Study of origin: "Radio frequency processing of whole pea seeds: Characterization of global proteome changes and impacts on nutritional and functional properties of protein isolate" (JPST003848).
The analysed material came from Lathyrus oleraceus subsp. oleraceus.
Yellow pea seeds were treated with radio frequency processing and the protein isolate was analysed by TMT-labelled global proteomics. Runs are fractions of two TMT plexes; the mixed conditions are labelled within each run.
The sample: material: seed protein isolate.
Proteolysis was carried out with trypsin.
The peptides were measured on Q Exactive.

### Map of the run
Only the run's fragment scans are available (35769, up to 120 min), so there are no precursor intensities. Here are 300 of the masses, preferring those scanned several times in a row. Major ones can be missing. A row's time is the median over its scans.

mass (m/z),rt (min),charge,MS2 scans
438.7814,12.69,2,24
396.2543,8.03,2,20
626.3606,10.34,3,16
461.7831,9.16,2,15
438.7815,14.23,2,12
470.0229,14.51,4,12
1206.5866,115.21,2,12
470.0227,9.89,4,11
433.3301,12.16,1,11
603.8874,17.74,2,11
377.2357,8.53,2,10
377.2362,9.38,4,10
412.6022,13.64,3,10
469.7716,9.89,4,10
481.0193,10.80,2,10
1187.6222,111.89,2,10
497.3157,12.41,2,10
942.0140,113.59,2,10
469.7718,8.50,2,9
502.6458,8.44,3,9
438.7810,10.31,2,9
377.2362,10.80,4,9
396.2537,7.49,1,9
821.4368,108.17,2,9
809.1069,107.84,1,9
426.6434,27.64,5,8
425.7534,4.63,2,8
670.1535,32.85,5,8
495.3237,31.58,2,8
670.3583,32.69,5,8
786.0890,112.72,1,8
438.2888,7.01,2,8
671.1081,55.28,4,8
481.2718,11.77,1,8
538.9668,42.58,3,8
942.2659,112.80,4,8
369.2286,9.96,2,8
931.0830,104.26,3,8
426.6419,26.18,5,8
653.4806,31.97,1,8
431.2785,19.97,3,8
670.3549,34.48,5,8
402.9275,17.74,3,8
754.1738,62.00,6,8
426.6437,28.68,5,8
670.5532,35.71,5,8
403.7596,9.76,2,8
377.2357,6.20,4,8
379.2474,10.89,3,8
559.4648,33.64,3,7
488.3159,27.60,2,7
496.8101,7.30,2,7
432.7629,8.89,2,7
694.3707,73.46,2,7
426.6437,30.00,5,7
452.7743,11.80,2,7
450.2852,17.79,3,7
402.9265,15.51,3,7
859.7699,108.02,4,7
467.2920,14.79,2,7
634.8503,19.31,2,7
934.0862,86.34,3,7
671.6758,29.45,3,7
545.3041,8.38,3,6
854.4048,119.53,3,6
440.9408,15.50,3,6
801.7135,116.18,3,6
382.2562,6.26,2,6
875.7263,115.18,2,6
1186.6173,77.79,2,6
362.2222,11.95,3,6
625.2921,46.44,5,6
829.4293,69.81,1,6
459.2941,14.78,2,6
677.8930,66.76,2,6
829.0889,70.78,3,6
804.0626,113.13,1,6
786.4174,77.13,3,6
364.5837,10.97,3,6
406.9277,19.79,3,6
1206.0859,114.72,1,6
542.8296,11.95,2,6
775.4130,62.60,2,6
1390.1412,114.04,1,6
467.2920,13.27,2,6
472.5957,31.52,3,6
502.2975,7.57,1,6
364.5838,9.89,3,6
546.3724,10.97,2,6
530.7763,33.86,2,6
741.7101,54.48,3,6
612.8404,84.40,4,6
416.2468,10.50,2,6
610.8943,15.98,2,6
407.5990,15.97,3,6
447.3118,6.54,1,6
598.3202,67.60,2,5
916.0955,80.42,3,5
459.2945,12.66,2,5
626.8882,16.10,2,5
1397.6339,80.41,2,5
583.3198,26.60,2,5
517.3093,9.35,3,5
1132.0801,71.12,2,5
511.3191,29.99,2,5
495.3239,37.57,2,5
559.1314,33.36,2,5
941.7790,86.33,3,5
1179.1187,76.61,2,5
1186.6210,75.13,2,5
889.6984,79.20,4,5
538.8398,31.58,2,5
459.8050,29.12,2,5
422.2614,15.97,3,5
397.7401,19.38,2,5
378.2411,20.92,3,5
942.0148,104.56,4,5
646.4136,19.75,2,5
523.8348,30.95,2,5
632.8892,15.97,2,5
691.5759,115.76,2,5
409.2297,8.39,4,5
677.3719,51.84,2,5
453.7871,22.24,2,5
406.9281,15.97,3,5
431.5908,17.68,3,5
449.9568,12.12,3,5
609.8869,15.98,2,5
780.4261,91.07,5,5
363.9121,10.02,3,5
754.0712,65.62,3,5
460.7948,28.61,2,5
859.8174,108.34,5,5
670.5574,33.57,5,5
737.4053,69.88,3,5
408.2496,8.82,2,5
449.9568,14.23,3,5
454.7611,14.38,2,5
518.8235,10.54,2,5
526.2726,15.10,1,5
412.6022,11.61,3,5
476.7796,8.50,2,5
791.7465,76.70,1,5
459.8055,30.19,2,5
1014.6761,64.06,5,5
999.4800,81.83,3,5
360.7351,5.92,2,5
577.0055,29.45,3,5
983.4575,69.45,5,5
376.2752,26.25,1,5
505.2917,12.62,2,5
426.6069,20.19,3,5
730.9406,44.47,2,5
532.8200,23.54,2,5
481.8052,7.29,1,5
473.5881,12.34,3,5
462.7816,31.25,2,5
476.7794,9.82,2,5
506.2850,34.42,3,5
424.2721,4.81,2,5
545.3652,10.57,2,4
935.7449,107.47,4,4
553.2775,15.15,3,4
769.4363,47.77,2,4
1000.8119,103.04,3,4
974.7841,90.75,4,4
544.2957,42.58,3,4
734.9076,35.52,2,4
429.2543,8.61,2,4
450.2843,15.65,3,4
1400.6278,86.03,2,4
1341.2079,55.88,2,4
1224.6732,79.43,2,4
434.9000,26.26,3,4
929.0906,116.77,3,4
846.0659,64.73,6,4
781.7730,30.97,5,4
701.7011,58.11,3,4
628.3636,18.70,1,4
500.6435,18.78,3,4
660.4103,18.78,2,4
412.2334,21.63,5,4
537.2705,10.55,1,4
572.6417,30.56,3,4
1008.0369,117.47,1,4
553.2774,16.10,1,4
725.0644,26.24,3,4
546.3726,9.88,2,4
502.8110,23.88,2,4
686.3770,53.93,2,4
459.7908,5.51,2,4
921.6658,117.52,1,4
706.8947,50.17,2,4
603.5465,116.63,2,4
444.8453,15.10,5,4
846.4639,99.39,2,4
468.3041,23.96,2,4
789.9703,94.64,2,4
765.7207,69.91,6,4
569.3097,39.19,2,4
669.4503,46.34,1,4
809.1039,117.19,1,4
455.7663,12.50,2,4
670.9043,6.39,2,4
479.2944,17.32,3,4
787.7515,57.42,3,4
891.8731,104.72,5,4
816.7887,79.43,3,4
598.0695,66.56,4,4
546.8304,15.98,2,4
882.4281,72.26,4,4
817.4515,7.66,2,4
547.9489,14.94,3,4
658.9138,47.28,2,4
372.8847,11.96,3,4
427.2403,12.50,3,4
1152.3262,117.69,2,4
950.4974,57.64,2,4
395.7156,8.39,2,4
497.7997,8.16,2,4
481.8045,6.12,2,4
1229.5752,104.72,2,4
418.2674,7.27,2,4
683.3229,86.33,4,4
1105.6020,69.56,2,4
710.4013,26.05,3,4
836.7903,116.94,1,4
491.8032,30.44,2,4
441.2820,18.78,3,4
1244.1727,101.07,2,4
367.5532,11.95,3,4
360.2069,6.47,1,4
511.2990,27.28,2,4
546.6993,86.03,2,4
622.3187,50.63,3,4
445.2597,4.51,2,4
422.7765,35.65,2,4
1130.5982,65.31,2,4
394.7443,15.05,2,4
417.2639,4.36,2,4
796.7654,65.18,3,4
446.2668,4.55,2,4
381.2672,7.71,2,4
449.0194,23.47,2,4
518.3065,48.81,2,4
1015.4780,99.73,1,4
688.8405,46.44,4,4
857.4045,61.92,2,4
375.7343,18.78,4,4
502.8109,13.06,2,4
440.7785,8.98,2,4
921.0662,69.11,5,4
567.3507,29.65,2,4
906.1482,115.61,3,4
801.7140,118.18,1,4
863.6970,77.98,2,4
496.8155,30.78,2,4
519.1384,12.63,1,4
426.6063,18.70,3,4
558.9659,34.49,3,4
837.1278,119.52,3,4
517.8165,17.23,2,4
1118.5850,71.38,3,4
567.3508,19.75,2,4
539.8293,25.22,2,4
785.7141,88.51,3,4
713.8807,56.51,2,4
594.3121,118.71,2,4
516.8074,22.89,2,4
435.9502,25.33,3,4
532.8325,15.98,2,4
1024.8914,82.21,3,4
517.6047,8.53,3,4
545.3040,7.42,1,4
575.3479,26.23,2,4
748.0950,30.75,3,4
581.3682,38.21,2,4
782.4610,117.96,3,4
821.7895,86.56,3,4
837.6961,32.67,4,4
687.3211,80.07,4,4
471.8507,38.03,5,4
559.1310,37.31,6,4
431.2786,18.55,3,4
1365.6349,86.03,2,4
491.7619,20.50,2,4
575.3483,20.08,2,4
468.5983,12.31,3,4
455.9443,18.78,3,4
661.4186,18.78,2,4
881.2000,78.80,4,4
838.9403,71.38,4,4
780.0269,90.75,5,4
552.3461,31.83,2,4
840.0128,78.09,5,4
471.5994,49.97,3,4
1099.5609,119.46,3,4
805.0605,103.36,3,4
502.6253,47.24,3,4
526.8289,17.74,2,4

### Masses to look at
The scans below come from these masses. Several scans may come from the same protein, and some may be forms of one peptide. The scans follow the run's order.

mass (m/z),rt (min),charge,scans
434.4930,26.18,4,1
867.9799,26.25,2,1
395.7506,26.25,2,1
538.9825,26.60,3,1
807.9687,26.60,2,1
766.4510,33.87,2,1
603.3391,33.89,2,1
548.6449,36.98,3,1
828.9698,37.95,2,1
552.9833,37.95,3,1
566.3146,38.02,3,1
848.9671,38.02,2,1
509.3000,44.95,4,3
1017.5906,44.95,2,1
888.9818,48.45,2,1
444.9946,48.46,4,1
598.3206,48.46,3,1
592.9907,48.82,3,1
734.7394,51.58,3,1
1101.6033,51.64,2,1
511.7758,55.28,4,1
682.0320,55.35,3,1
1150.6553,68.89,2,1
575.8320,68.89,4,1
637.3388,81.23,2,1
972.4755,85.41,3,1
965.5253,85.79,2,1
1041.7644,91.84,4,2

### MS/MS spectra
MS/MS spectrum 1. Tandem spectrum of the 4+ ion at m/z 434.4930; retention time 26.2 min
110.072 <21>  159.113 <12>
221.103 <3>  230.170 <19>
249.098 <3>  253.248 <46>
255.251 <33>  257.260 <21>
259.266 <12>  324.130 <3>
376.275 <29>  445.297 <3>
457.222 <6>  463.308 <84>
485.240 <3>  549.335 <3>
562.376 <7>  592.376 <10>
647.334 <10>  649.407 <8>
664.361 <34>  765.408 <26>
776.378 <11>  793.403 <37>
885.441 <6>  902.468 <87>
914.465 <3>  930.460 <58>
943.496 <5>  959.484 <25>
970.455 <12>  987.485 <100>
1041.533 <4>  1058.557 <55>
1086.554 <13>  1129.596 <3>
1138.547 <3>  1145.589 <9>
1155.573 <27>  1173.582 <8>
Marked peaks: 376.275 is y1 +K[TMT6plex], 463.308 is y2 +S, 562.376 is y3 +V, 649.407 is y4 +S, 549.335 is b2 +[TMT6plex]-YR, 664.361 is b3 +D, 793.403 is b4 +E, 930.460 is b5 +H, 987.485 is b6 +G, 1086.554 is b7 +V, 1173.582 is b8 +S, 445.297 is y2-H2O, 647.334 is b3-NH3, 776.378 is b4-NH3, 457.222 is b5-NH3(2+), 970.455 is b6-NH3, 485.240 is b6-H2O(2+), 1155.573 is b8-H2O, 765.408 is a4, 902.468 is a5, 959.484 is a6, 1058.557 is a7, 1145.589 is a8, 324.130 is EHG internal, 110.072 is immonium H, 230.170 is intact tag
Sequence: [TMT6plex]-YRDEHGVSVSK[TMT6plex] (0.99)
From: Annexin (KIW84_056064, A0A9D4WX61)

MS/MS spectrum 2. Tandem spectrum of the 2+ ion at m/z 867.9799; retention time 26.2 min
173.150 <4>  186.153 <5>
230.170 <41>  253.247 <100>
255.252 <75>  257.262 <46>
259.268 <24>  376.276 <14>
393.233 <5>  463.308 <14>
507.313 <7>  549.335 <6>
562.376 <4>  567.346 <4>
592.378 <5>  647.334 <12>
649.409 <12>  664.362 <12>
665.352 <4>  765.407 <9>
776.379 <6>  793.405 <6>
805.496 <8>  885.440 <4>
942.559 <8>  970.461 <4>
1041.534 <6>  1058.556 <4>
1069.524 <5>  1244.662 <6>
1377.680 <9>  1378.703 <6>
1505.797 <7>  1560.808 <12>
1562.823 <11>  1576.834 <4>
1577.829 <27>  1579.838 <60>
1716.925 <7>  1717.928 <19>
Same neutral mass as scan 1, in a different charge state and at about the same time. Recurring here: that scan's b2, b3, b4, y1, y2, y3 and y4.
Marked peaks: 376.276 is y1 +K[TMT6plex], 463.308 is y2 +S, 562.376 is y3 +V, 649.409 is y4 +S, 805.496 is y6 +GV, 942.559 is y7 +H, 393.233 is b1 +[TMT6plex]-Y, 549.335 is b2 +R, 664.362 is b3 +D, 793.405 is b4 +E, 647.334 is b3-NH3, 776.379 is b4-NH3, 970.461 is b6-NH3, 1069.524 is b7-NH3, 765.407 is a4, 230.170 is intact tag
Sequence: [TMT6plex]-YRDEHGVSVSK[TMT6plex] (0.99)
From: Annexin (KIW84_056064, A0A9D4WX61)

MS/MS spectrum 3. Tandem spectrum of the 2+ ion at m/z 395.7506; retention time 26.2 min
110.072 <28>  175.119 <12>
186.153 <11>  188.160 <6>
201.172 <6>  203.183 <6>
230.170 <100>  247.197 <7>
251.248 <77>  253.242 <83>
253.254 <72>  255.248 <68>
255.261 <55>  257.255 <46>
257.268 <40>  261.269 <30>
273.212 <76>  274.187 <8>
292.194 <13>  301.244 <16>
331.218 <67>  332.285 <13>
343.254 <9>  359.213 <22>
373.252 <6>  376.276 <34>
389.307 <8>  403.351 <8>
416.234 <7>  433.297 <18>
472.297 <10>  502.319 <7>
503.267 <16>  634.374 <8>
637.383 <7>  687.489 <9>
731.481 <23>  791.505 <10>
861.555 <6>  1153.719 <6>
Marked peaks: none made
Sequence: unassigned

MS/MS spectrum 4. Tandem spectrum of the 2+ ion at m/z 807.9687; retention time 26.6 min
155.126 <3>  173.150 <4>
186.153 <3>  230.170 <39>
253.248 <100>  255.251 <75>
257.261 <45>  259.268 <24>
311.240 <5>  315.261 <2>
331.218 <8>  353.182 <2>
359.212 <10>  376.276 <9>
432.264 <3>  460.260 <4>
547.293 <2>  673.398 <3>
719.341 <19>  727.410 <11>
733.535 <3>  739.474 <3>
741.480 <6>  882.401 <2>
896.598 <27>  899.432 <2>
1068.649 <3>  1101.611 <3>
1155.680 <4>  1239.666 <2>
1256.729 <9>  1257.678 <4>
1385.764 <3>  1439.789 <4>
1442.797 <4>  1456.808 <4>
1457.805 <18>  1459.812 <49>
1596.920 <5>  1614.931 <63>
Marked peaks: 376.276 is y1 +K[TMT6plex], 733.535 is y2 +K[TMT6plex], 896.598 is y3 +Y, 1068.649 is y5 +GD, 1155.680 is y6 +S, 1256.729 is y7 +T, 359.212 is b1 +[TMT6plex]-E, 460.260 is b2 +T, 547.293 is b3 +S, 719.341 is b5 +GD, 882.401 is b6 +Y, 1239.666 is b7 +K[TMT6plex], 331.218 is a1, 432.264 is a2, 1614.931 is prec, 230.170 is intact tag
Sequence: [TMT6plex]-ETSGDYK[TMT6plex]K[TMT6plex] (0.99)
From: Annexin (KIW84_056064, A0A9D4WX61)

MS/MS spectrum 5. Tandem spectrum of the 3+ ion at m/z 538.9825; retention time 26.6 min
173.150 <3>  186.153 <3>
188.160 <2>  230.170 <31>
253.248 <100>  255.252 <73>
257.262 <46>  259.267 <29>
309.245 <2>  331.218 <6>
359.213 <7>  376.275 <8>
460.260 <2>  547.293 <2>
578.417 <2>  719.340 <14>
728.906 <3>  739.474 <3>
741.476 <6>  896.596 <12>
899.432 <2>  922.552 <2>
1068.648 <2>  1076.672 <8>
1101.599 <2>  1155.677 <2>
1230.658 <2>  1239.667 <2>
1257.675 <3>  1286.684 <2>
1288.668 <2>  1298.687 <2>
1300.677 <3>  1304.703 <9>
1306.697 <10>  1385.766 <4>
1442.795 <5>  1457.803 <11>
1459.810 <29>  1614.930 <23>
The same neutral mass as scan 4, at another charge and at about the same time. Shared peaks include that scan's b2, b3, b5, b7, y1, y3, y5 and y6.
Marked peaks: 376.275 is y1 +K[TMT6plex], 896.596 is y3 +YK[TMT6plex], 1068.648 is y5 +GD, 1155.677 is y6 +S, 359.213 is b1 +[TMT6plex]-E, 460.260 is b2 +T, 547.293 is b3 +S, 719.340 is b5 +GD, 1239.667 is b7 +YK[TMT6plex], 331.218 is a1, 1614.930 is prec, 230.170 is intact tag
Sequence: [TMT6plex]-ETSGDYK[TMT6plex]K[TMT6plex] (0.90)
From: Annexin (KIW84_056064, A0A9D4WX61)

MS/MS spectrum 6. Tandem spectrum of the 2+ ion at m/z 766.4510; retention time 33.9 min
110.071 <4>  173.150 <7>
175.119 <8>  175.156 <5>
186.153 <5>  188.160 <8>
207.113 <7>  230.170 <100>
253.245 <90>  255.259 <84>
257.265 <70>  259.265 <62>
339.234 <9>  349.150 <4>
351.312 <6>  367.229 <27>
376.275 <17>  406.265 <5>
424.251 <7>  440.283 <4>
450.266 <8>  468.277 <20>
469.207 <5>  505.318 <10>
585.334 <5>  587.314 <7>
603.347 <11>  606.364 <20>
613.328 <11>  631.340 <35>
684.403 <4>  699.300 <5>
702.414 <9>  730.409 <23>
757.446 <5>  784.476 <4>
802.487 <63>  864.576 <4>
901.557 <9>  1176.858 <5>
Marked peaks: 376.275 is y1 +K[TMT6plex], 505.318 is y2 +E, 606.364 is y3 +T, 802.487 is y5 +PV, 901.557 is y6 +V, 367.229 is b1 +[TMT6plex]-H, 468.277 is b2 +T, 631.340 is b3 +Y, 730.409 is b4 +V, 784.476 is y5-H2O, 450.266 is b2-H2O, 613.328 is b3-H2O, 339.234 is a1, 440.283 is a2, 603.347 is a3, 702.414 is a4, 757.446 is prec-H2O(2+), 110.071 is immonium H, 230.170 is intact tag
Sequence: [TMT6plex]-HTYVPVTEK[TMT6plex] (0.99)
From: Aspartic proteinase (KIW84_030721, A0A9D4XQI1)

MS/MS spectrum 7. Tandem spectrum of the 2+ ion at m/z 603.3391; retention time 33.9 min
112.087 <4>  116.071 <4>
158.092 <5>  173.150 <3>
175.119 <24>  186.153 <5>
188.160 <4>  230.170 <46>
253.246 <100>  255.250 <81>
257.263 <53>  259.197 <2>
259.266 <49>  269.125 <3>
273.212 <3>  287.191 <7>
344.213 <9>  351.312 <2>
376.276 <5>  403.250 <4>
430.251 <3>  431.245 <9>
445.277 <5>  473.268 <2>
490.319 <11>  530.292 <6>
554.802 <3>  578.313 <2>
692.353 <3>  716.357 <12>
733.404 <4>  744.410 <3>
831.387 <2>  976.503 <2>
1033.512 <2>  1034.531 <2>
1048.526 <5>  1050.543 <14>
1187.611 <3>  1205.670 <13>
Marked peaks: 376.276 is y1 +K[TMT6plex], 490.319 is y2 +N, 733.404 is y5 +GAD, 287.191 is b1 +[TMT6plex]-G, 473.268 is b2 +W, 530.292 is b3 +G, 716.357 is b5 +AD, 259.197 is a1, 445.277 is a2, 1205.670 is prec, 230.170 is intact tag
Sequence: [TMT6plex]-GWGADNK[TMT6plex] (0.90)
From: Annexin (KIW84_056064, A0A9D4WX61)

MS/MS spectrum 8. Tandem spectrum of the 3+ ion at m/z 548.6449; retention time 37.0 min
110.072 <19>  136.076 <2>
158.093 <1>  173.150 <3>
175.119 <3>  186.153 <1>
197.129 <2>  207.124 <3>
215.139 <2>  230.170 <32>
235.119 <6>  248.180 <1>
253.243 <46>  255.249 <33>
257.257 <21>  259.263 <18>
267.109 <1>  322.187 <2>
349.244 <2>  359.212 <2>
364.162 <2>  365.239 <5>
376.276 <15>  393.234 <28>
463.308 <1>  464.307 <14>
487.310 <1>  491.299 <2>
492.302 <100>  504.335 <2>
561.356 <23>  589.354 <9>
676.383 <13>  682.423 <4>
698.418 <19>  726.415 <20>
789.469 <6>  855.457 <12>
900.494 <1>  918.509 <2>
Marked peaks: 376.276 is y1 +K[TMT6plex], 504.335 is y2 +Q, 561.356 is y3 +G, 676.383 is y4 +D, 789.469 is y5 +I, 918.509 is y6 +E, 393.234 is b1 +[TMT6plex]-Y, 492.302 is b2 +V, 589.354 is b3 +P, 726.415 is b4 +H, 855.457 is b5 +E, 487.310 is y2-NH3, 900.494 is y6-H2O, 365.239 is a1, 464.307 is a2, 698.418 is a4, 197.129 is VP internal, 207.124 is PH-CO internal, 235.119 is PH internal, 267.109 is HE internal, 364.162 is PHE internal, 110.072 is immonium H, 136.076 is immonium Y, 230.170 is intact tag
Sequence: [TMT6plex]-YVPHEIDGQK[TMT6plex] (0.99)
From: NAD(P)H-hydrate epimerase (KIW84_051558, A0A9D4WMS2)

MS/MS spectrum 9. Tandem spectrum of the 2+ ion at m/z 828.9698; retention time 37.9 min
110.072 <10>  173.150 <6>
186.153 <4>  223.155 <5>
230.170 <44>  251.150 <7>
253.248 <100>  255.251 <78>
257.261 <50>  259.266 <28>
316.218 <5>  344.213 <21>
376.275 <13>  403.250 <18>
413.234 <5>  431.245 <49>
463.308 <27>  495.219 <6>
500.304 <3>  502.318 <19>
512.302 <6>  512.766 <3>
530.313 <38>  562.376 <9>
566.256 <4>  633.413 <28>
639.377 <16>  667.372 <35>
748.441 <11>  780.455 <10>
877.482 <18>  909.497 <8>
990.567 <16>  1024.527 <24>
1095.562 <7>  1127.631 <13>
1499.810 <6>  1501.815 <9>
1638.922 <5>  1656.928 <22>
Marked peaks: 376.275 is y1 +K[TMT6plex], 463.308 is y2 +S, 562.376 is y3 +V, 633.413 is y4 +A, 748.441 is y5 +D, 877.482 is y6 +E, 990.567 is y7 +L, 1127.631 is y8 +H, 344.213 is b1 +[TMT6plex]-N, 431.245 is b2 +S, 530.313 is b3 +V, 667.372 is b4 +H, 780.455 is b5 +L, 909.497 is b6 +E, 1024.527 is b7 +D, 512.766 is b7(2+), 1095.562 is b8 +A, 413.234 is b2-H2O, 512.302 is b3-H2O, 316.218 is a1, 403.250 is a2, 502.318 is a3, 639.377 is a4, 1656.928 is prec, 223.155 is HL-CO internal, 251.150 is HL internal, 495.219 is HLED internal, 110.072 is immonium H, 230.170 is intact tag
Sequence: [TMT6plex]-NSVHLEDAVSK[TMT6plex] (0.99)
From: Annexin (KIW84_056064, A0A9D4WX61)

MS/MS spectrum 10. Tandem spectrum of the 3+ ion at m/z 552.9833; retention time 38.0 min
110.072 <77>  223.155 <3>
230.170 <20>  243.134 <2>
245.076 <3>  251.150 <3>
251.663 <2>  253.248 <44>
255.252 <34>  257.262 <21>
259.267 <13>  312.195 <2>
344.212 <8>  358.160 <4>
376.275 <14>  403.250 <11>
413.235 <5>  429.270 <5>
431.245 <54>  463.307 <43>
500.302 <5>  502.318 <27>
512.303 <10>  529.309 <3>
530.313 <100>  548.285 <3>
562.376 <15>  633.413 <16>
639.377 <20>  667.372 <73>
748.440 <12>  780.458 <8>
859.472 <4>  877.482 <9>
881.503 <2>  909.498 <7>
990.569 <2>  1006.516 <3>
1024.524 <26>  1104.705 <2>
The same neutral mass as scan 9, in a different charge state and at about the same time. Recurring here: scan 9's b7, y1, y2, y3, y4, y5, y6 and y7.
Marked peaks: 376.275 is y1 +K[TMT6plex], 463.307 is y2 +S, 562.376 is y3 +V, 633.413 is y4 +A, 748.440 is y5 +D, 877.482 is y6 +E, 990.569 is y7 +L, 344.212 is b1 +[TMT6plex]-N, 431.245 is b2 +S, 530.313 is b3 +V, 667.372 is b4 +H, 780.458 is b5 +L, 909.498 is b6 +E, 1024.524 is b7 +D, 548.285 is b8(2+) +A, 223.155 is y2-H2O(2+), 859.472 is y6-H2O, 413.235 is b2-H2O, 512.303 is b3-H2O, 1006.516 is b7-H2O, 403.250 is a2, 502.318 is a3, 639.377 is a4, 881.503 is a6, 243.134 is LE internal, 245.076 is ED internal, 251.150 is HL internal, 358.160 is LED internal, 110.072 is immonium H, 230.170 is intact tag
Sequence: [TMT6plex]-NSVHLEDAVSK[TMT6plex] (0.99)
From: Annexin (KIW84_056064, A0A9D4WX61)

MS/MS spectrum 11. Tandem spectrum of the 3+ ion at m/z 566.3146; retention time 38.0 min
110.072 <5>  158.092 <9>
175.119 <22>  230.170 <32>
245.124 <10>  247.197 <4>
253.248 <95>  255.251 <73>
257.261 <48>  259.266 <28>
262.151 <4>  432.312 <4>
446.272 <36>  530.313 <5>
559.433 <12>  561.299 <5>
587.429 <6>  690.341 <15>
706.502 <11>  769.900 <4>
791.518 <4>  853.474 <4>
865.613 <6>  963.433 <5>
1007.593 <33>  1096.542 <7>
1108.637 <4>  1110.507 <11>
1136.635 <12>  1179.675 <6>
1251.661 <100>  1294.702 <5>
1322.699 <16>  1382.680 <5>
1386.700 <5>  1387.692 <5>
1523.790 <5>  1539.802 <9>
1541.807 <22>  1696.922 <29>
Marked peaks: 175.119 is y1 +R, 262.151 is y2 +S, 446.272 is y4 +AL, 561.299 is y5 +D, 690.341 is y6 +E, 963.433 is y9 +GTD, 1110.507 is y10 +F, 587.429 is b1 +[TMT6plex]-K[TMT6plex], 791.518 is b3 +FG, 1007.593 is b5 +TD, 1136.635 is b6 +E, 1251.661 is b7 +D, 1322.699 is b8 +A, 158.092 is y1-NH3, 245.124 is y2-NH3, 559.433 is a1, 706.502 is a2, 1108.637 is a6, 1294.702 is a8, 1696.922 is prec, 230.170 is intact tag
Sequence: [TMT6plex]-K[TMT6plex]FGTDEDALSR (0.99)
From: Annexin (KIW84_056064, A0A9D4WX61)

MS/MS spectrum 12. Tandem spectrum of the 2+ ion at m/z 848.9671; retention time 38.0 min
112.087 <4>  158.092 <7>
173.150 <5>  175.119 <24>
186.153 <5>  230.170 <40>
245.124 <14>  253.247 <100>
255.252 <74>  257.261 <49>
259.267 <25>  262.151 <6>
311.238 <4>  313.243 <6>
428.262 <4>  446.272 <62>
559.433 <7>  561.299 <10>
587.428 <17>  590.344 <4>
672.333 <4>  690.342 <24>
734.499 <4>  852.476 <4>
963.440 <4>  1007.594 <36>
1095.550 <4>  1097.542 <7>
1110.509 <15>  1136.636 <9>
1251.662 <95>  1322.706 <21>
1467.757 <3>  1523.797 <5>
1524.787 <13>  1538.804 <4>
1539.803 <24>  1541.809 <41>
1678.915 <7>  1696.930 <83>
The same neutral mass as scan 11, at another charge and at about the same time. Shared peaks include scan 11's b8, y1, y2, y4, y5, y6, y9 and y10.
Marked peaks: 175.119 is y1 +R, 262.151 is y2 +S, 446.272 is y4 +AL, 561.299 is y5 +D, 690.342 is y6 +E, 963.440 is y9 +GTD, 1110.509 is y10 +F, 587.428 is b1 +[TMT6plex]-K[TMT6plex], 734.499 is b2 +F, 1007.594 is b5 +GTD, 1136.636 is b6 +E, 1251.662 is b7 +D, 1322.706 is b8 +A, 158.092 is y1-NH3, 245.124 is y2-NH3, 428.262 is y4-H2O, 672.333 is y6-H2O, 559.433 is a1, 1696.930 is prec, 112.087 is immonium R-NH3, 230.170 is intact tag
Sequence: [TMT6plex]-K[TMT6plex]FGTDEDALSR (0.99)
From: Annexin (KIW84_056064, A0A9D4WX61)

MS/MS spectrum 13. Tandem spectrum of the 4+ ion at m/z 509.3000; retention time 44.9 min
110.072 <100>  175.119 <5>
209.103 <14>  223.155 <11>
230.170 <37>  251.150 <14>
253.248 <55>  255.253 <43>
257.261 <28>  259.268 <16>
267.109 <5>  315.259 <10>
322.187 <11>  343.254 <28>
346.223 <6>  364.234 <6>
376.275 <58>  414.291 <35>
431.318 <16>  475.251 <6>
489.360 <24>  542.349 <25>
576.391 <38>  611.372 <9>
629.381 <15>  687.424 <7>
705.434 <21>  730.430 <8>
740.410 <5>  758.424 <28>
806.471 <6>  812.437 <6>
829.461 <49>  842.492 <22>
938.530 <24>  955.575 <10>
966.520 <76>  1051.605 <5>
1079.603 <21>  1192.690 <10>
Marked peaks: 376.275 is y1 +K[TMT6plex], 489.360 is y2 +L, 576.391 is y3 +S, 705.434 is y4 +E, 842.492 is y5 +H, 955.575 is y6 +I, 343.254 is b1 +[TMT6plex]-L, 414.291 is b2 +A, 542.349 is b3 +Q, 629.381 is b4 +S, 758.424 is b5 +E, 829.461 is b6 +A, 966.520 is b7 +H, 1079.603 is b8 +I, 1192.690 is b9 +I, 687.424 is y4-H2O, 611.372 is b4-H2O, 740.410 is b5-H2O, 812.437 is b6-NH3, 475.251 is b7-NH3(2+), 315.259 is a1, 730.430 is a5, 938.530 is a7, 1051.605 is a8, 209.103 is AH internal, 223.155 is HI-CO internal, 251.150 is HI internal, 267.109 is HE internal, 322.187 is AHI internal, 364.234 is HII internal, 110.072 is immonium H, 230.170 is intact tag
Sequence: [TMT6plex]-LAQSEAHIIHESLK[TMT6plex] (0.99)
From: Annexin (KIW84_056064, A0A9D4WX61)

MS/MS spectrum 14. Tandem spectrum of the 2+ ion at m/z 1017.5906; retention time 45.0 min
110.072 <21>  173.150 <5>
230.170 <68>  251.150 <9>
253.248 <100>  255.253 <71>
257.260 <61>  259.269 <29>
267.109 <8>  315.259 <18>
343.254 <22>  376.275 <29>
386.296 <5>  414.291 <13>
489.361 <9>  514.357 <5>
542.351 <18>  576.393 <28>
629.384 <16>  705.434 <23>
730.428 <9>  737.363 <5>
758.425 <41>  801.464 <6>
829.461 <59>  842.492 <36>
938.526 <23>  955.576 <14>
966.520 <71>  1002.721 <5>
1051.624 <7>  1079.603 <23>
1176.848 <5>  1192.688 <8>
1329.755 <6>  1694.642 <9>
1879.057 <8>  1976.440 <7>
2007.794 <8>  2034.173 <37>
Same neutral mass as scan 13, in a different charge state and at about the same time. Recurring here: that scan's b8, b9, y1, y2, y3, y4, y5 and y6.
Marked peaks: 376.275 is y1 +K[TMT6plex], 489.361 is y2 +L, 576.393 is y3 +S, 705.434 is y4 +E, 842.492 is y5 +H, 955.576 is y6 +I, 343.254 is b1 +[TMT6plex]-L, 414.291 is b2 +A, 542.351 is b3 +Q, 629.384 is b4 +S, 758.425 is b5 +E, 829.461 is b6 +A, 966.520 is b7 +H, 1079.603 is b8 +I, 1192.688 is b9 +I, 1329.755 is b10 +H, 315.259 is a1, 386.296 is a2, 514.357 is a3, 730.428 is a5, 801.464 is a6, 938.526 is a7, 2034.173 is prec, 251.150 is HI internal, 267.109 is HE internal, 110.072 is immonium H, 230.170 is intact tag
Sequence: [TMT6plex]-LAQSEAHIIHESLK[TMT6plex] (0.99)
From: Annexin (KIW84_056064, A0A9D4WX61)

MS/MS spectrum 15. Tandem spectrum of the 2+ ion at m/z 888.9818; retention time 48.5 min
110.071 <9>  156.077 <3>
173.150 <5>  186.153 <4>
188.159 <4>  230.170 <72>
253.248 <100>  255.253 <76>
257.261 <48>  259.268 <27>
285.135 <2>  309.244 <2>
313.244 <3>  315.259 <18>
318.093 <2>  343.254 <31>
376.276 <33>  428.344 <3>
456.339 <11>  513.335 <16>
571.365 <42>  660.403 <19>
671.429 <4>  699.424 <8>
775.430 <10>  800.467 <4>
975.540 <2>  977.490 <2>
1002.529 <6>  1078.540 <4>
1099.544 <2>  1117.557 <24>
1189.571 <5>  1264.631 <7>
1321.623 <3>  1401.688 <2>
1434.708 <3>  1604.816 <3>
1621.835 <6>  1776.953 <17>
Marked peaks: 376.276 is y1 +K[TMT6plex], 513.335 is y2 +H, 660.403 is y3 +F, 775.430 is y4 +D, 977.490 is y6 +SD, 1078.540 is y7 +T, 1321.623 is y9 +DQ, 1434.708 is y10 +L, 343.254 is b1 +[TMT6plex]-L, 456.339 is b2 +L, 571.365 is b3 +D, 699.424 is b4 +Q, 800.467 is b5 +T, 1002.529 is b7 +SD, 1117.557 is b8 +D, 1264.631 is b9 +F, 1401.688 is b10 +H, 1189.571 is y8-NH3, 1099.544 is b8-H2O, 315.259 is a1, 428.344 is a2, 671.429 is a4, 1776.953 is prec, 285.135 is FH internal, 318.093 is SDD internal, 110.071 is immonium H, 230.170 is intact tag
Sequence: [TMT6plex]-LLDQTSDDFHK[TMT6plex] (0.99)
From: Annexin (KIW84_056064, A0A9D4WX61)

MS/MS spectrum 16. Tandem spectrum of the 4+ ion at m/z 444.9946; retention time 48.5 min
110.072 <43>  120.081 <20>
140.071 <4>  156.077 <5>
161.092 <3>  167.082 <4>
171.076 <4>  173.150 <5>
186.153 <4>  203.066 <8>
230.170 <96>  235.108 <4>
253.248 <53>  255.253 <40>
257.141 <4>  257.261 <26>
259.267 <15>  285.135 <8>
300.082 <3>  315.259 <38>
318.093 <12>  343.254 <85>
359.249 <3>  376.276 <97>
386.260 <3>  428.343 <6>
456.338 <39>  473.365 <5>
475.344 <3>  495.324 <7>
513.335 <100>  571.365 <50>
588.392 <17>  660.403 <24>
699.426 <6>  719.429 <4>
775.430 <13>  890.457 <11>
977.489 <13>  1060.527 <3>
Same neutral mass as scan 15, in a different charge state and at about the same time. Recurring here: scan 15's b2, b3, b4, y1, y2, y3, y4 and y6.
Marked peaks: 376.276 is y1 +K[TMT6plex], 513.335 is y2 +H, 660.403 is y3 +F, 775.430 is y4 +D, 890.457 is y5 +D, 977.489 is y6 +S, 343.254 is b1 +[TMT6plex]-L, 456.338 is b2 +L, 571.365 is b3 +D, 699.426 is b4 +Q, 359.249 is y1-NH3, 495.324 is y2-H2O, 1060.527 is y7-H2O, 315.259 is a1, 428.343 is a2, 203.066 is SD internal, 257.141 is FH-CO internal, 285.135 is FH internal, 300.082 is SDD-H2O internal, 318.093 is SDD internal, 110.072 is immonium H, 120.081 is immonium F, 230.170 is intact tag
Sequence: [TMT6plex]-LLDQTSDDFHK[TMT6plex] (0.99)
From: Annexin (KIW84_056064, A0A9D4WX61)

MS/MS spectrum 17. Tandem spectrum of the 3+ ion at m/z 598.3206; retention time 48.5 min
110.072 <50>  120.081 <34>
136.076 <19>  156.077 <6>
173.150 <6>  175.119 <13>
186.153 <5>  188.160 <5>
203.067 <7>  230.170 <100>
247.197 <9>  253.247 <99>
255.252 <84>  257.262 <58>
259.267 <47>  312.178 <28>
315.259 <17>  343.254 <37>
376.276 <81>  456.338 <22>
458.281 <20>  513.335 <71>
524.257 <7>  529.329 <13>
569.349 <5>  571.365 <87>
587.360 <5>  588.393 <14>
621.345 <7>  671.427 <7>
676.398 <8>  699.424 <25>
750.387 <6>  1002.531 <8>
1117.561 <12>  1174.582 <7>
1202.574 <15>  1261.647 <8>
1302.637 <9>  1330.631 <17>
Relative to scan 16, this peptide measures about 15.99 Da heavier. Shared peaks include that scan's b1, b2, b3, b4 and y1. Shifted by that mass: scan 16's y2 to 529.329, y3 to 676.398.
Marked peaks: 376.276 is y1 +K[TMT6plex], 529.329 is y2 +H[Oxidation], 676.398 is y3 +F, 343.254 is b1 +[TMT6plex]-L, 456.338 is b2 +L, 571.365 is b3 +D, 699.424 is b4 +Q, 1002.531 is b7 +TSD, 1117.561 is b8 +D, 315.259 is a1, 671.427 is a4, 110.072 is immonium H, 120.081 is immonium F, 230.170 is intact tag
Sequence: [TMT6plex]-LLDQTSDDFH[Oxidation]K[TMT6plex] (0.70); other (0.30)
From: Annexin (KIW84_056064, A0A9D4WX61), if the peptide is right

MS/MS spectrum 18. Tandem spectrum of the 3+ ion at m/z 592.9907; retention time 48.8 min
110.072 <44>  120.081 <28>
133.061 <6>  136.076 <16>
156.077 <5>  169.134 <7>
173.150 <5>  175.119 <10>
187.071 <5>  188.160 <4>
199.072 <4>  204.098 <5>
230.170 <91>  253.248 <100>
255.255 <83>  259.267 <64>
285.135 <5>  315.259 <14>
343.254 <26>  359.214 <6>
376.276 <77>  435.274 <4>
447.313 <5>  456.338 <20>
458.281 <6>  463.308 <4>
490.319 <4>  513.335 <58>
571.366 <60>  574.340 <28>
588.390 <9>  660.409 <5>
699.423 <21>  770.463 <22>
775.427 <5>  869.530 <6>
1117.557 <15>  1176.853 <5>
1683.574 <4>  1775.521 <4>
Same neutral mass as scan 16, in a different charge state and at about the same time. Recurring here: that scan's b1, b2, b3, b4, y1, y2, y3 and y4.
Marked peaks: 376.276 is y1 +K[TMT6plex], 513.335 is y2 +H, 660.409 is y3 +F, 775.427 is y4 +D, 343.254 is b1 +[TMT6plex]-L, 456.338 is b2 +L, 571.366 is b3 +D, 699.423 is b4 +Q, 1117.557 is b8, 315.259 is a1, 285.135 is FH internal, 110.072 is immonium H, 120.081 is immonium F, 230.170 is intact tag
Sequence: [TMT6plex]-LLDQTSDDFHK[TMT6plex] (0.99)
From: Annexin (KIW84_056064, A0A9D4WX61)

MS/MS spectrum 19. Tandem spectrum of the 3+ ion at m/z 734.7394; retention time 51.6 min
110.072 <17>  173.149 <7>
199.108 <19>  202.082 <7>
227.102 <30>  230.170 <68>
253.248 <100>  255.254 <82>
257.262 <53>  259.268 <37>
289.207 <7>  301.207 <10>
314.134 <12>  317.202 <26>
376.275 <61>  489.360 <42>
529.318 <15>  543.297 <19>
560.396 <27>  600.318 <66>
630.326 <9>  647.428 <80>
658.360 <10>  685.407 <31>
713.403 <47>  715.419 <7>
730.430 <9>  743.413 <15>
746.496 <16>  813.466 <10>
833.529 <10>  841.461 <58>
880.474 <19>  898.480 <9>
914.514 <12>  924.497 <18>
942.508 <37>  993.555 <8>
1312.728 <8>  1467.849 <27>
Marked peaks: 376.275 is y1 +K[TMT6plex], 489.360 is y2 +L, 560.396 is y3 +A, 647.428 is y4 +S, 746.496 is y5 +V, 833.529 is y6 +S, 317.202 is b1 +[TMT6plex]-S, 543.297 is b3 +PE, 600.318 is b4 +G, 713.403 is b5 +L, 841.461 is b6 +Q, 942.508 is b7 +T, 924.497 is b7-H2O, 289.207 is a1, 685.407 is a5, 813.466 is a6, 914.514 is a7, 199.108 is TP internal, 202.082 is SN internal, 227.102 is PE internal, 314.134 is PES internal, 230.170 is intact tag
Sequence: [TMT6plex]-SPEGLQTPESNSVSALK[TMT6plex] (0.99)
From: DUF3700 domain-containing protein (KIW84_065526, A0A9D5AAI0)

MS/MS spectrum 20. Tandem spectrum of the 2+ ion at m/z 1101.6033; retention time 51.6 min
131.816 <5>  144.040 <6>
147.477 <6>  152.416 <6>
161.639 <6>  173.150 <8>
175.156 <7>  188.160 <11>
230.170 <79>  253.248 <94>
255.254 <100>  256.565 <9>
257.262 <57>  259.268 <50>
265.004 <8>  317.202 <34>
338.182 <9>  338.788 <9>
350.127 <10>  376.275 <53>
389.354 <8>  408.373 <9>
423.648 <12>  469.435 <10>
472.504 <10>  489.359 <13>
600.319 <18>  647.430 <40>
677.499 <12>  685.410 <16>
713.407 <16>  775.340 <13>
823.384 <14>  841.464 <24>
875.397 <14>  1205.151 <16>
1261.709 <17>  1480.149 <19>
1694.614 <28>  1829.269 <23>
The same neutral mass as scan 19, in a different charge state and at about the same time. Shared peaks include scan 19's b1, b4, b5, b6, y1, y2 and y4.
Marked peaks: 376.275 is y1 +K[TMT6plex], 489.359 is y2 +L, 647.430 is y4 +SA, 317.202 is b1 +[TMT6plex]-S, 600.319 is b4 +PEG, 713.407 is b5 +L, 841.464 is b6 +Q, 685.410 is a5, 230.170 is intact tag
Sequence: [TMT6plex]-SPEGLQTPESNSVSALK[TMT6plex] (0.90)
From: DUF3700 domain-containing protein (KIW84_065526, A0A9D5AAI0)

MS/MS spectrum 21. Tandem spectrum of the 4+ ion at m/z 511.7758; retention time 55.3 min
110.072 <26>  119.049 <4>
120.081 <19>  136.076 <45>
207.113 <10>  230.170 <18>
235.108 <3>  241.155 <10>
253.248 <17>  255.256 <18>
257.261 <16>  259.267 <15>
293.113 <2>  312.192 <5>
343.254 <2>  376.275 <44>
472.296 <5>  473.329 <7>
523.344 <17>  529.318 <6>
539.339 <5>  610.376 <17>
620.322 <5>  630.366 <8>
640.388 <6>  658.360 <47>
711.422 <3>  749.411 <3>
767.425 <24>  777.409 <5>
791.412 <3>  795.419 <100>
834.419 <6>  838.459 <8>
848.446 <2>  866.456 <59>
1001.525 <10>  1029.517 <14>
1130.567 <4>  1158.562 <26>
Marked peaks: 376.275 is y1 +K[TMT6plex], 523.344 is y2 +F, 610.376 is y3 +S, 343.254 is b1 +[TMT6plex]-L, 472.296 is b2 +E, 529.318 is b3 +G, 658.360 is b4 +E, 795.419 is b5 +H, 866.456 is b6 +A, 1029.517 is b7 +Y, 1158.562 is b8 +E, 777.409 is b5-H2O, 848.446 is b6-H2O, 630.366 is a4, 767.425 is a5, 838.459 is a6, 1001.525 is a7, 1130.567 is a8, 207.113 is AY-CO internal, 235.108 is AY internal, 293.113 is YE internal, 110.072 is immonium H, 120.081 is immonium F, 136.076 is immonium Y, 230.170 is intact tag
Sequence: [TMT6plex]-LEGEHAYEIYSFK[TMT6plex] (0.99)
From: Uncharacterized protein (KIW84_051073, A0A9D5ADD6)

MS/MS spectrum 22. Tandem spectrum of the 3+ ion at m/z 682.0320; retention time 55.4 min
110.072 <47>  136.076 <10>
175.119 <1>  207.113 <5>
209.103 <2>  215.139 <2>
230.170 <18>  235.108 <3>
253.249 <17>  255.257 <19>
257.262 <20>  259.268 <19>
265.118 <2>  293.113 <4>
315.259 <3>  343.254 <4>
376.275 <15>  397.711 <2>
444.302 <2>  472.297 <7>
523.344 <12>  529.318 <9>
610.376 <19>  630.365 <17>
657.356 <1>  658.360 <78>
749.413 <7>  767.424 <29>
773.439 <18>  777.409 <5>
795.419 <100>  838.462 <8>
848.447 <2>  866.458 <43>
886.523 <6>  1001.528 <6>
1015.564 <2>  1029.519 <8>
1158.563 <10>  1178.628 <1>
Same neutral mass as scan 21, at another charge and at about the same time. Shared peaks include that scan's b4, b5, b6, b7, b8, y1, y2 and y3.
Marked peaks: 376.275 is y1 +K[TMT6plex], 523.344 is y2 +F, 610.376 is y3 +S, 773.439 is y4 +Y, 886.523 is y5 +I, 1015.564 is y6 +E, 1178.628 is y7 +Y, 343.254 is b1 +[TMT6plex]-L, 472.297 is b2 +E, 529.318 is b3 +G, 658.360 is b4 +E, 795.419 is b5 +H, 866.458 is b6 +A, 1029.519 is b7 +Y, 1158.563 is b8 +E, 777.409 is b5-H2O, 848.447 is b6-H2O, 315.259 is a1, 444.302 is a2, 630.365 is a4, 767.424 is a5, 838.462 is a6, 1001.528 is a7, 207.113 is AY-CO internal, 209.103 is HA internal, 235.108 is AY internal, 265.118 is YE-CO internal, 293.113 is YE internal, 110.072 is immonium H, 136.076 is immonium Y, 230.170 is intact tag
Sequence: [TMT6plex]-LEGEHAYEIYSFK[TMT6plex] (0.99)
From: Uncharacterized protein (KIW84_051073, A0A9D5ADD6)

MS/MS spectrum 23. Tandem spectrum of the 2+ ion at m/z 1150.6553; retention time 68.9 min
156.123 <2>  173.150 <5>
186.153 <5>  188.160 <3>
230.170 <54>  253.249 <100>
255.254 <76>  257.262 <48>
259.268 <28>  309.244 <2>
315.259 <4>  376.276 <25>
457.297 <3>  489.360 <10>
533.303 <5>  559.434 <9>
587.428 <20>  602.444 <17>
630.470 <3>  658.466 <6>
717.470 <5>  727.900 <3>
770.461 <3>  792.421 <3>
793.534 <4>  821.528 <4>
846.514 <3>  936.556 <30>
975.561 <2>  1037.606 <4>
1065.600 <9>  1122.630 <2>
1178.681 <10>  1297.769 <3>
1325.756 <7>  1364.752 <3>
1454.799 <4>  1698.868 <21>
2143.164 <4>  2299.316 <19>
Marked peaks: 376.276 is y1 +K[TMT6plex], 489.360 is y2 +L, 602.444 is y3 +L, 717.470 is y4 +D, 846.514 is y5 +E, 975.561 is y6 +E, 1122.630 is y7 +F, 1364.752 is y9 +EL, 587.428 is b1 +[TMT6plex]-K[TMT6plex], 658.466 is b2 +A, 821.528 is b3 +Y, 936.556 is b4 +D, 1065.600 is b5 +E, 1178.681 is b6 +L, 1325.756 is b7 +F, 1454.799 is b8 +E, 727.900 is b8(2+), 792.421 is b9(2+) +E, 1698.868 is b10 +D, 559.434 is a1, 630.470 is a2, 793.534 is a3, 1037.606 is a5, 230.170 is intact tag
Sequence: [TMT6plex]-K[TMT6plex]AYDELFEEDLLK[TMT6plex] (0.99)
From: Annexin (KIW84_056064, A0A9D4WX61)

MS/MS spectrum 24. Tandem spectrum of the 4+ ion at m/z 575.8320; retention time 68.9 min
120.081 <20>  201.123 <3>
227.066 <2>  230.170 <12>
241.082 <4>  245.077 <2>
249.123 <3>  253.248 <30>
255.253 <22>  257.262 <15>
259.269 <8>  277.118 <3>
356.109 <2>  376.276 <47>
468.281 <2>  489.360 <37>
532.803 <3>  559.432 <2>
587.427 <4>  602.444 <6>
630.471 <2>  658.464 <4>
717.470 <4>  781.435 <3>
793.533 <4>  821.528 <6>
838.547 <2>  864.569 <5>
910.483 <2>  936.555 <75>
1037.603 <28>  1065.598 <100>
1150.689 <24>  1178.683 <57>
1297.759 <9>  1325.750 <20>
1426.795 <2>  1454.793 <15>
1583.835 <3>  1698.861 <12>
The same neutral mass as scan 23, in a different charge state and at about the same time. Shared peaks include that scan's b6, b7, b8, b10, y1, y2, y3 and y4.
Marked peaks: 376.276 is y1 +K[TMT6plex], 489.360 is y2 +L, 602.444 is y3 +L, 717.470 is y4 +D, 587.427 is b1 +[TMT6plex]-K[TMT6plex], 658.464 is b2 +A, 821.528 is b3 +Y, 936.555 is b4 +D, 1065.598 is b5 +E, 1178.683 is b6 +L, 1325.750 is b7 +F, 1454.793 is b8 +E, 1583.835 is b9 +E, 1698.861 is b10 +D, 559.432 is a1, 630.471 is a2, 793.533 is a3, 1037.603 is a5, 1150.689 is a6, 1297.759 is a7, 1426.795 is a8, 227.066 is DE-H2O internal, 245.077 is DE internal, 249.123 is FE-CO internal, 277.118 is FE internal, 120.081 is immonium F, 230.170 is intact tag
Sequence: [TMT6plex]-K[TMT6plex]AYDELFEEDLLK[TMT6plex] (0.99)
From: Annexin (KIW84_056064, A0A9D4WX61)

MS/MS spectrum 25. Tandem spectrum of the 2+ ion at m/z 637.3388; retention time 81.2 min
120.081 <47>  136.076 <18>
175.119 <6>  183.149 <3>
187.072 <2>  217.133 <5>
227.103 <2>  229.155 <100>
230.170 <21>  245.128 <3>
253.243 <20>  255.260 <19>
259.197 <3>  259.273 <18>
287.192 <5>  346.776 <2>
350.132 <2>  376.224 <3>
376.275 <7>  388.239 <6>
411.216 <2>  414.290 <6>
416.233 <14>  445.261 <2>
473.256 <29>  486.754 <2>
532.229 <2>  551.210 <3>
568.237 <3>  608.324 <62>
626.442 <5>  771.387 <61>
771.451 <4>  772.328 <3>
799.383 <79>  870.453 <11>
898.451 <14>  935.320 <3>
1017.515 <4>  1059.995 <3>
Marked peaks: 229.155 is y2 +PL, 376.224 is y3 +F, 287.192 is b1 +[TMT6plex]-G, 416.233 is b2 +E, 473.256 is b3 +G, 799.383 is b5 +YY, 898.451 is b6 +V, 259.197 is a1, 388.239 is a2, 445.261 is a3, 771.387 is a5, 870.453 is a6, 187.072 is EG internal, 217.133 is FP-CO internal, 245.128 is FP internal, 350.132 is EGY internal, 120.081 is immonium F, 136.076 is immonium Y, 230.170 is intact tag
Sequence: [TMT6plex]-GEGYYVFPL (0.99)
From: Uncharacterized protein (KIW84_051073, A0A9D5ADD6)

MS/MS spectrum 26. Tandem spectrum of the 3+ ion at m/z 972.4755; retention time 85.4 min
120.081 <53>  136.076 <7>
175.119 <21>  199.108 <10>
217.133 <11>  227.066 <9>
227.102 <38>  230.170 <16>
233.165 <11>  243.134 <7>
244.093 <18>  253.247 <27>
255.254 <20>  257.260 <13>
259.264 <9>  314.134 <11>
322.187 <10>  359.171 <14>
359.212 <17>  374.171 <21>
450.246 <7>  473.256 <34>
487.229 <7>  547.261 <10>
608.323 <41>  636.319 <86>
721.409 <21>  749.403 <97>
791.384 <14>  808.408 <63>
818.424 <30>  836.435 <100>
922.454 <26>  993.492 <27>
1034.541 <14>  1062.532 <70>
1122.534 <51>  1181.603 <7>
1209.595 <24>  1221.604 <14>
Marked peaks: 175.119 is y1 +R, 322.187 is y2 +F, 450.246 is y3 +Q, 808.408 is y6 +PFN, 922.454 is y7 +N, 993.492 is y8 +A, 1122.534 is y9 +E, 1221.604 is y10 +V, 359.212 is b1 +[TMT6plex]-E, 473.256 is b2 +N, 636.319 is b3 +Y, 749.403 is b4 +I, 836.435 is b5 +S, 1062.532 is b7 +PE, 1209.595 is b8 +F, 547.261 is y4-NH3, 791.384 is y6-NH3, 818.424 is b5-H2O, 608.323 is a3, 721.409 is a4, 1034.541 is a7, 1181.603 is a8, 199.108 is PE-CO internal, 227.102 is PE internal, 243.134 is LE internal, 244.093 is DQ internal, 314.134 is SPE internal, 359.171 is NPF internal, 374.171 is PEF internal, 487.229 is PFNQ internal, 120.081 is immonium F, 136.076 is immonium Y, 230.170 is intact tag
Sequence: [TMT6plex]-ENYISPEFLEDQVEANPFNQFR (0.99)
From: NAD(P)H-hydrate epimerase (KIW84_051558, A0A9D4WMS2)

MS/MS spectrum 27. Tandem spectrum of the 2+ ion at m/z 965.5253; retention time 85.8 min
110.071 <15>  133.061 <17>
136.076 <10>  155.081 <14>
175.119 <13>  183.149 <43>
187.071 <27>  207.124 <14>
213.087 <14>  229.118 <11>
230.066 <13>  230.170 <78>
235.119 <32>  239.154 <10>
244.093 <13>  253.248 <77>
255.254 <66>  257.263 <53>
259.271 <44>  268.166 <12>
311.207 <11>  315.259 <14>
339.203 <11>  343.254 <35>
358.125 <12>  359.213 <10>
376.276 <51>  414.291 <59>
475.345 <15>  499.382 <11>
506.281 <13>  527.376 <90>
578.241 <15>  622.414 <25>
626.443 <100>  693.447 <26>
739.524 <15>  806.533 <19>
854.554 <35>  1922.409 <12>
Marked peaks: none made
Sequence: unidentified

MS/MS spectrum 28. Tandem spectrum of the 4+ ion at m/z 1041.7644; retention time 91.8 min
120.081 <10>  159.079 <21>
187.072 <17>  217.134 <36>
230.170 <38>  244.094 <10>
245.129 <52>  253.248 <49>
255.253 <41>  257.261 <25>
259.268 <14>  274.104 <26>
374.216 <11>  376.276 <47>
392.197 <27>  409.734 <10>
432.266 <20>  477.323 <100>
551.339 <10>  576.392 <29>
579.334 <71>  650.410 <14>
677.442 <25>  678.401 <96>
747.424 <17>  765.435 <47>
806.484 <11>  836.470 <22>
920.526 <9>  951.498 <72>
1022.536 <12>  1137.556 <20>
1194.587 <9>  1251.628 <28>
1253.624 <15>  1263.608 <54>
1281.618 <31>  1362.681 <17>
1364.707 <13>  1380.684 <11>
Marked peaks: 376.276 is y1 +K[TMT6plex], 477.323 is y2 +T, 576.392 is y3 +V, 677.442 is y4 +T, 806.484 is y5 +E, 920.526 is y6 +N, 1251.628 is y9 +SDE, 1364.707 is y10 +L, 432.266 is b2 +[TMT6plex]-TT, 579.334 is b3 +F, 678.401 is b4 +V, 765.435 is b5 +S, 836.470 is b6 +A, 951.498 is b7 +D, 1022.536 is b8 +A, 1137.556 is b9 +D, 1194.587 is b10 +G, 1281.618 is b11 +S, 1380.684 is b12 +V, 747.424 is b5-H2O, 1263.608 is b11-H2O, 1362.681 is b12-H2O, 551.339 is a3, 650.410 is a4, 1253.624 is a11, 187.072 is AD internal, 217.134 is PF-CO internal, 244.094 is EN internal, 245.129 is PF internal, 274.104 is SAD internal, 392.197 is PFF internal, 120.081 is immonium F, 230.170 is intact tag
Sequence: [TMT6plex]-TTFVSADADGSVPFFWGTDADGNLVLSDENETVTK[TMT6plex] (0.99)
From: DUF3700 domain-containing protein (KIW84_065526, A0A9D5AAI0)

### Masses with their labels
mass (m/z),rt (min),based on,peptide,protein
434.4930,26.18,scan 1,[TMT6plex]-YRDEHGVSVSK[TMT6plex],Annexin (A0A9D4WX61)
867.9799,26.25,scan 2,[TMT6plex]-YRDEHGVSVSK[TMT6plex],Annexin (A0A9D4WX61)
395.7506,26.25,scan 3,unlabelled,-
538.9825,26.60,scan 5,[TMT6plex]-ETSGDYK[TMT6plex]K[TMT6plex],Annexin (A0A9D4WX61)
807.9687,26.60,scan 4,[TMT6plex]-ETSGDYK[TMT6plex]K[TMT6plex],Annexin (A0A9D4WX61)
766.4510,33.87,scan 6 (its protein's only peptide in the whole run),[TMT6plex]-HTYVPVTEK[TMT6plex],Aspartic proteinase (A0A9D4XQI1) (rests on one peptide)
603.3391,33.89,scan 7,[TMT6plex]-GWGADNK[TMT6plex],Annexin (A0A9D4WX61)
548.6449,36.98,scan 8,[TMT6plex]-YVPHEIDGQK[TMT6plex],NAD(P)H-hydrate epimerase (A0A9D4WMS2)
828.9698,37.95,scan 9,[TMT6plex]-NSVHLEDAVSK[TMT6plex],Annexin (A0A9D4WX61)
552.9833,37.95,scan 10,[TMT6plex]-NSVHLEDAVSK[TMT6plex],Annexin (A0A9D4WX61)
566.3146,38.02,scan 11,[TMT6plex]-K[TMT6plex]FGTDEDALSR,Annexin (A0A9D4WX61)
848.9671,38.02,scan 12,[TMT6plex]-K[TMT6plex]FGTDEDALSR,Annexin (A0A9D4WX61)
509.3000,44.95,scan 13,[TMT6plex]-LAQSEAHIIHESLK[TMT6plex],Annexin (A0A9D4WX61)
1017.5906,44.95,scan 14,[TMT6plex]-LAQSEAHIIHESLK[TMT6plex],Annexin (A0A9D4WX61)
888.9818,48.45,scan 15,[TMT6plex]-LLDQTSDDFHK[TMT6plex],Annexin (A0A9D4WX61)
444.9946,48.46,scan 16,[TMT6plex]-LLDQTSDDFHK[TMT6plex],Annexin (A0A9D4WX61)
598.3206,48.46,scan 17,[TMT6plex]-LLDQTSDDFH[Oxidation]K[TMT6plex] (uncertain),"Annexin (A0A9D4WX61), if the peptide is right"
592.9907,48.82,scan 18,[TMT6plex]-LLDQTSDDFHK[TMT6plex],Annexin (A0A9D4WX61)
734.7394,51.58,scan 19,[TMT6plex]-SPEGLQTPESNSVSALK[TMT6plex],DUF3700 domain-containing protein (A0A9D5AAI0)
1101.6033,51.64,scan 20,[TMT6plex]-SPEGLQTPESNSVSALK[TMT6plex],DUF3700 domain-containing protein (A0A9D5AAI0)
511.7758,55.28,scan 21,[TMT6plex]-LEGEHAYEIYSFK[TMT6plex],Uncharacterized protein (A0A9D5ADD6)
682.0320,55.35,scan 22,[TMT6plex]-LEGEHAYEIYSFK[TMT6plex],Uncharacterized protein (A0A9D5ADD6)
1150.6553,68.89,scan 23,[TMT6plex]-K[TMT6plex]AYDELFEEDLLK[TMT6plex],Annexin (A0A9D4WX61)
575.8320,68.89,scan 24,[TMT6plex]-K[TMT6plex]AYDELFEEDLLK[TMT6plex],Annexin (A0A9D4WX61)
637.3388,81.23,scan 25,[TMT6plex]-GEGYYVFPL,Uncharacterized protein (A0A9D5ADD6)
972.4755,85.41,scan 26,[TMT6plex]-ENYISPEFLEDQVEANPFNQFR,NAD(P)H-hydrate epimerase (A0A9D4WMS2)
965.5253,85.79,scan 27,unlabelled,-
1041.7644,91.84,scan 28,[TMT6plex]-TTFVSADADGSVPFFWGTDADGNLVLSDENETVTK[TMT6plex],DUF3700 domain-containing protein (A0A9D5AAI0)

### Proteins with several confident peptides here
- Scans 1, 2, 4, 5, 7, 9, 10, 11, 12, 13, 14, 15, 16, 18, 23 and 24: 8 peptides of Annexin (KIW84_056064, A0A9D4WX61). These scans cover residues 25-31, 50-62, 166-179, 208-218, 220-230, 256-266 and 287-305 of its 315 residues. Scan 17 may belong here too.
- Scans 8 and 26: 2 peptides of NAD(P)H-hydrate epimerase (KIW84_051558, A0A9D4WMS2). These scans cover residues 331-352 and 521-530 of its 539 residues.
- Scans 19, 20 and 28: 2 peptides of DUF3700 domain-containing protein (KIW84_065526, A0A9D5AAI0). These scans cover residues 12-28 and 142-176 of its 250 residues.
- Scans 21, 22 and 25: 2 peptides of Uncharacterized protein (KIW84_051073, A0A9D5ADD6). These scans cover residues 41-49 and 144-156 of its 208 residues.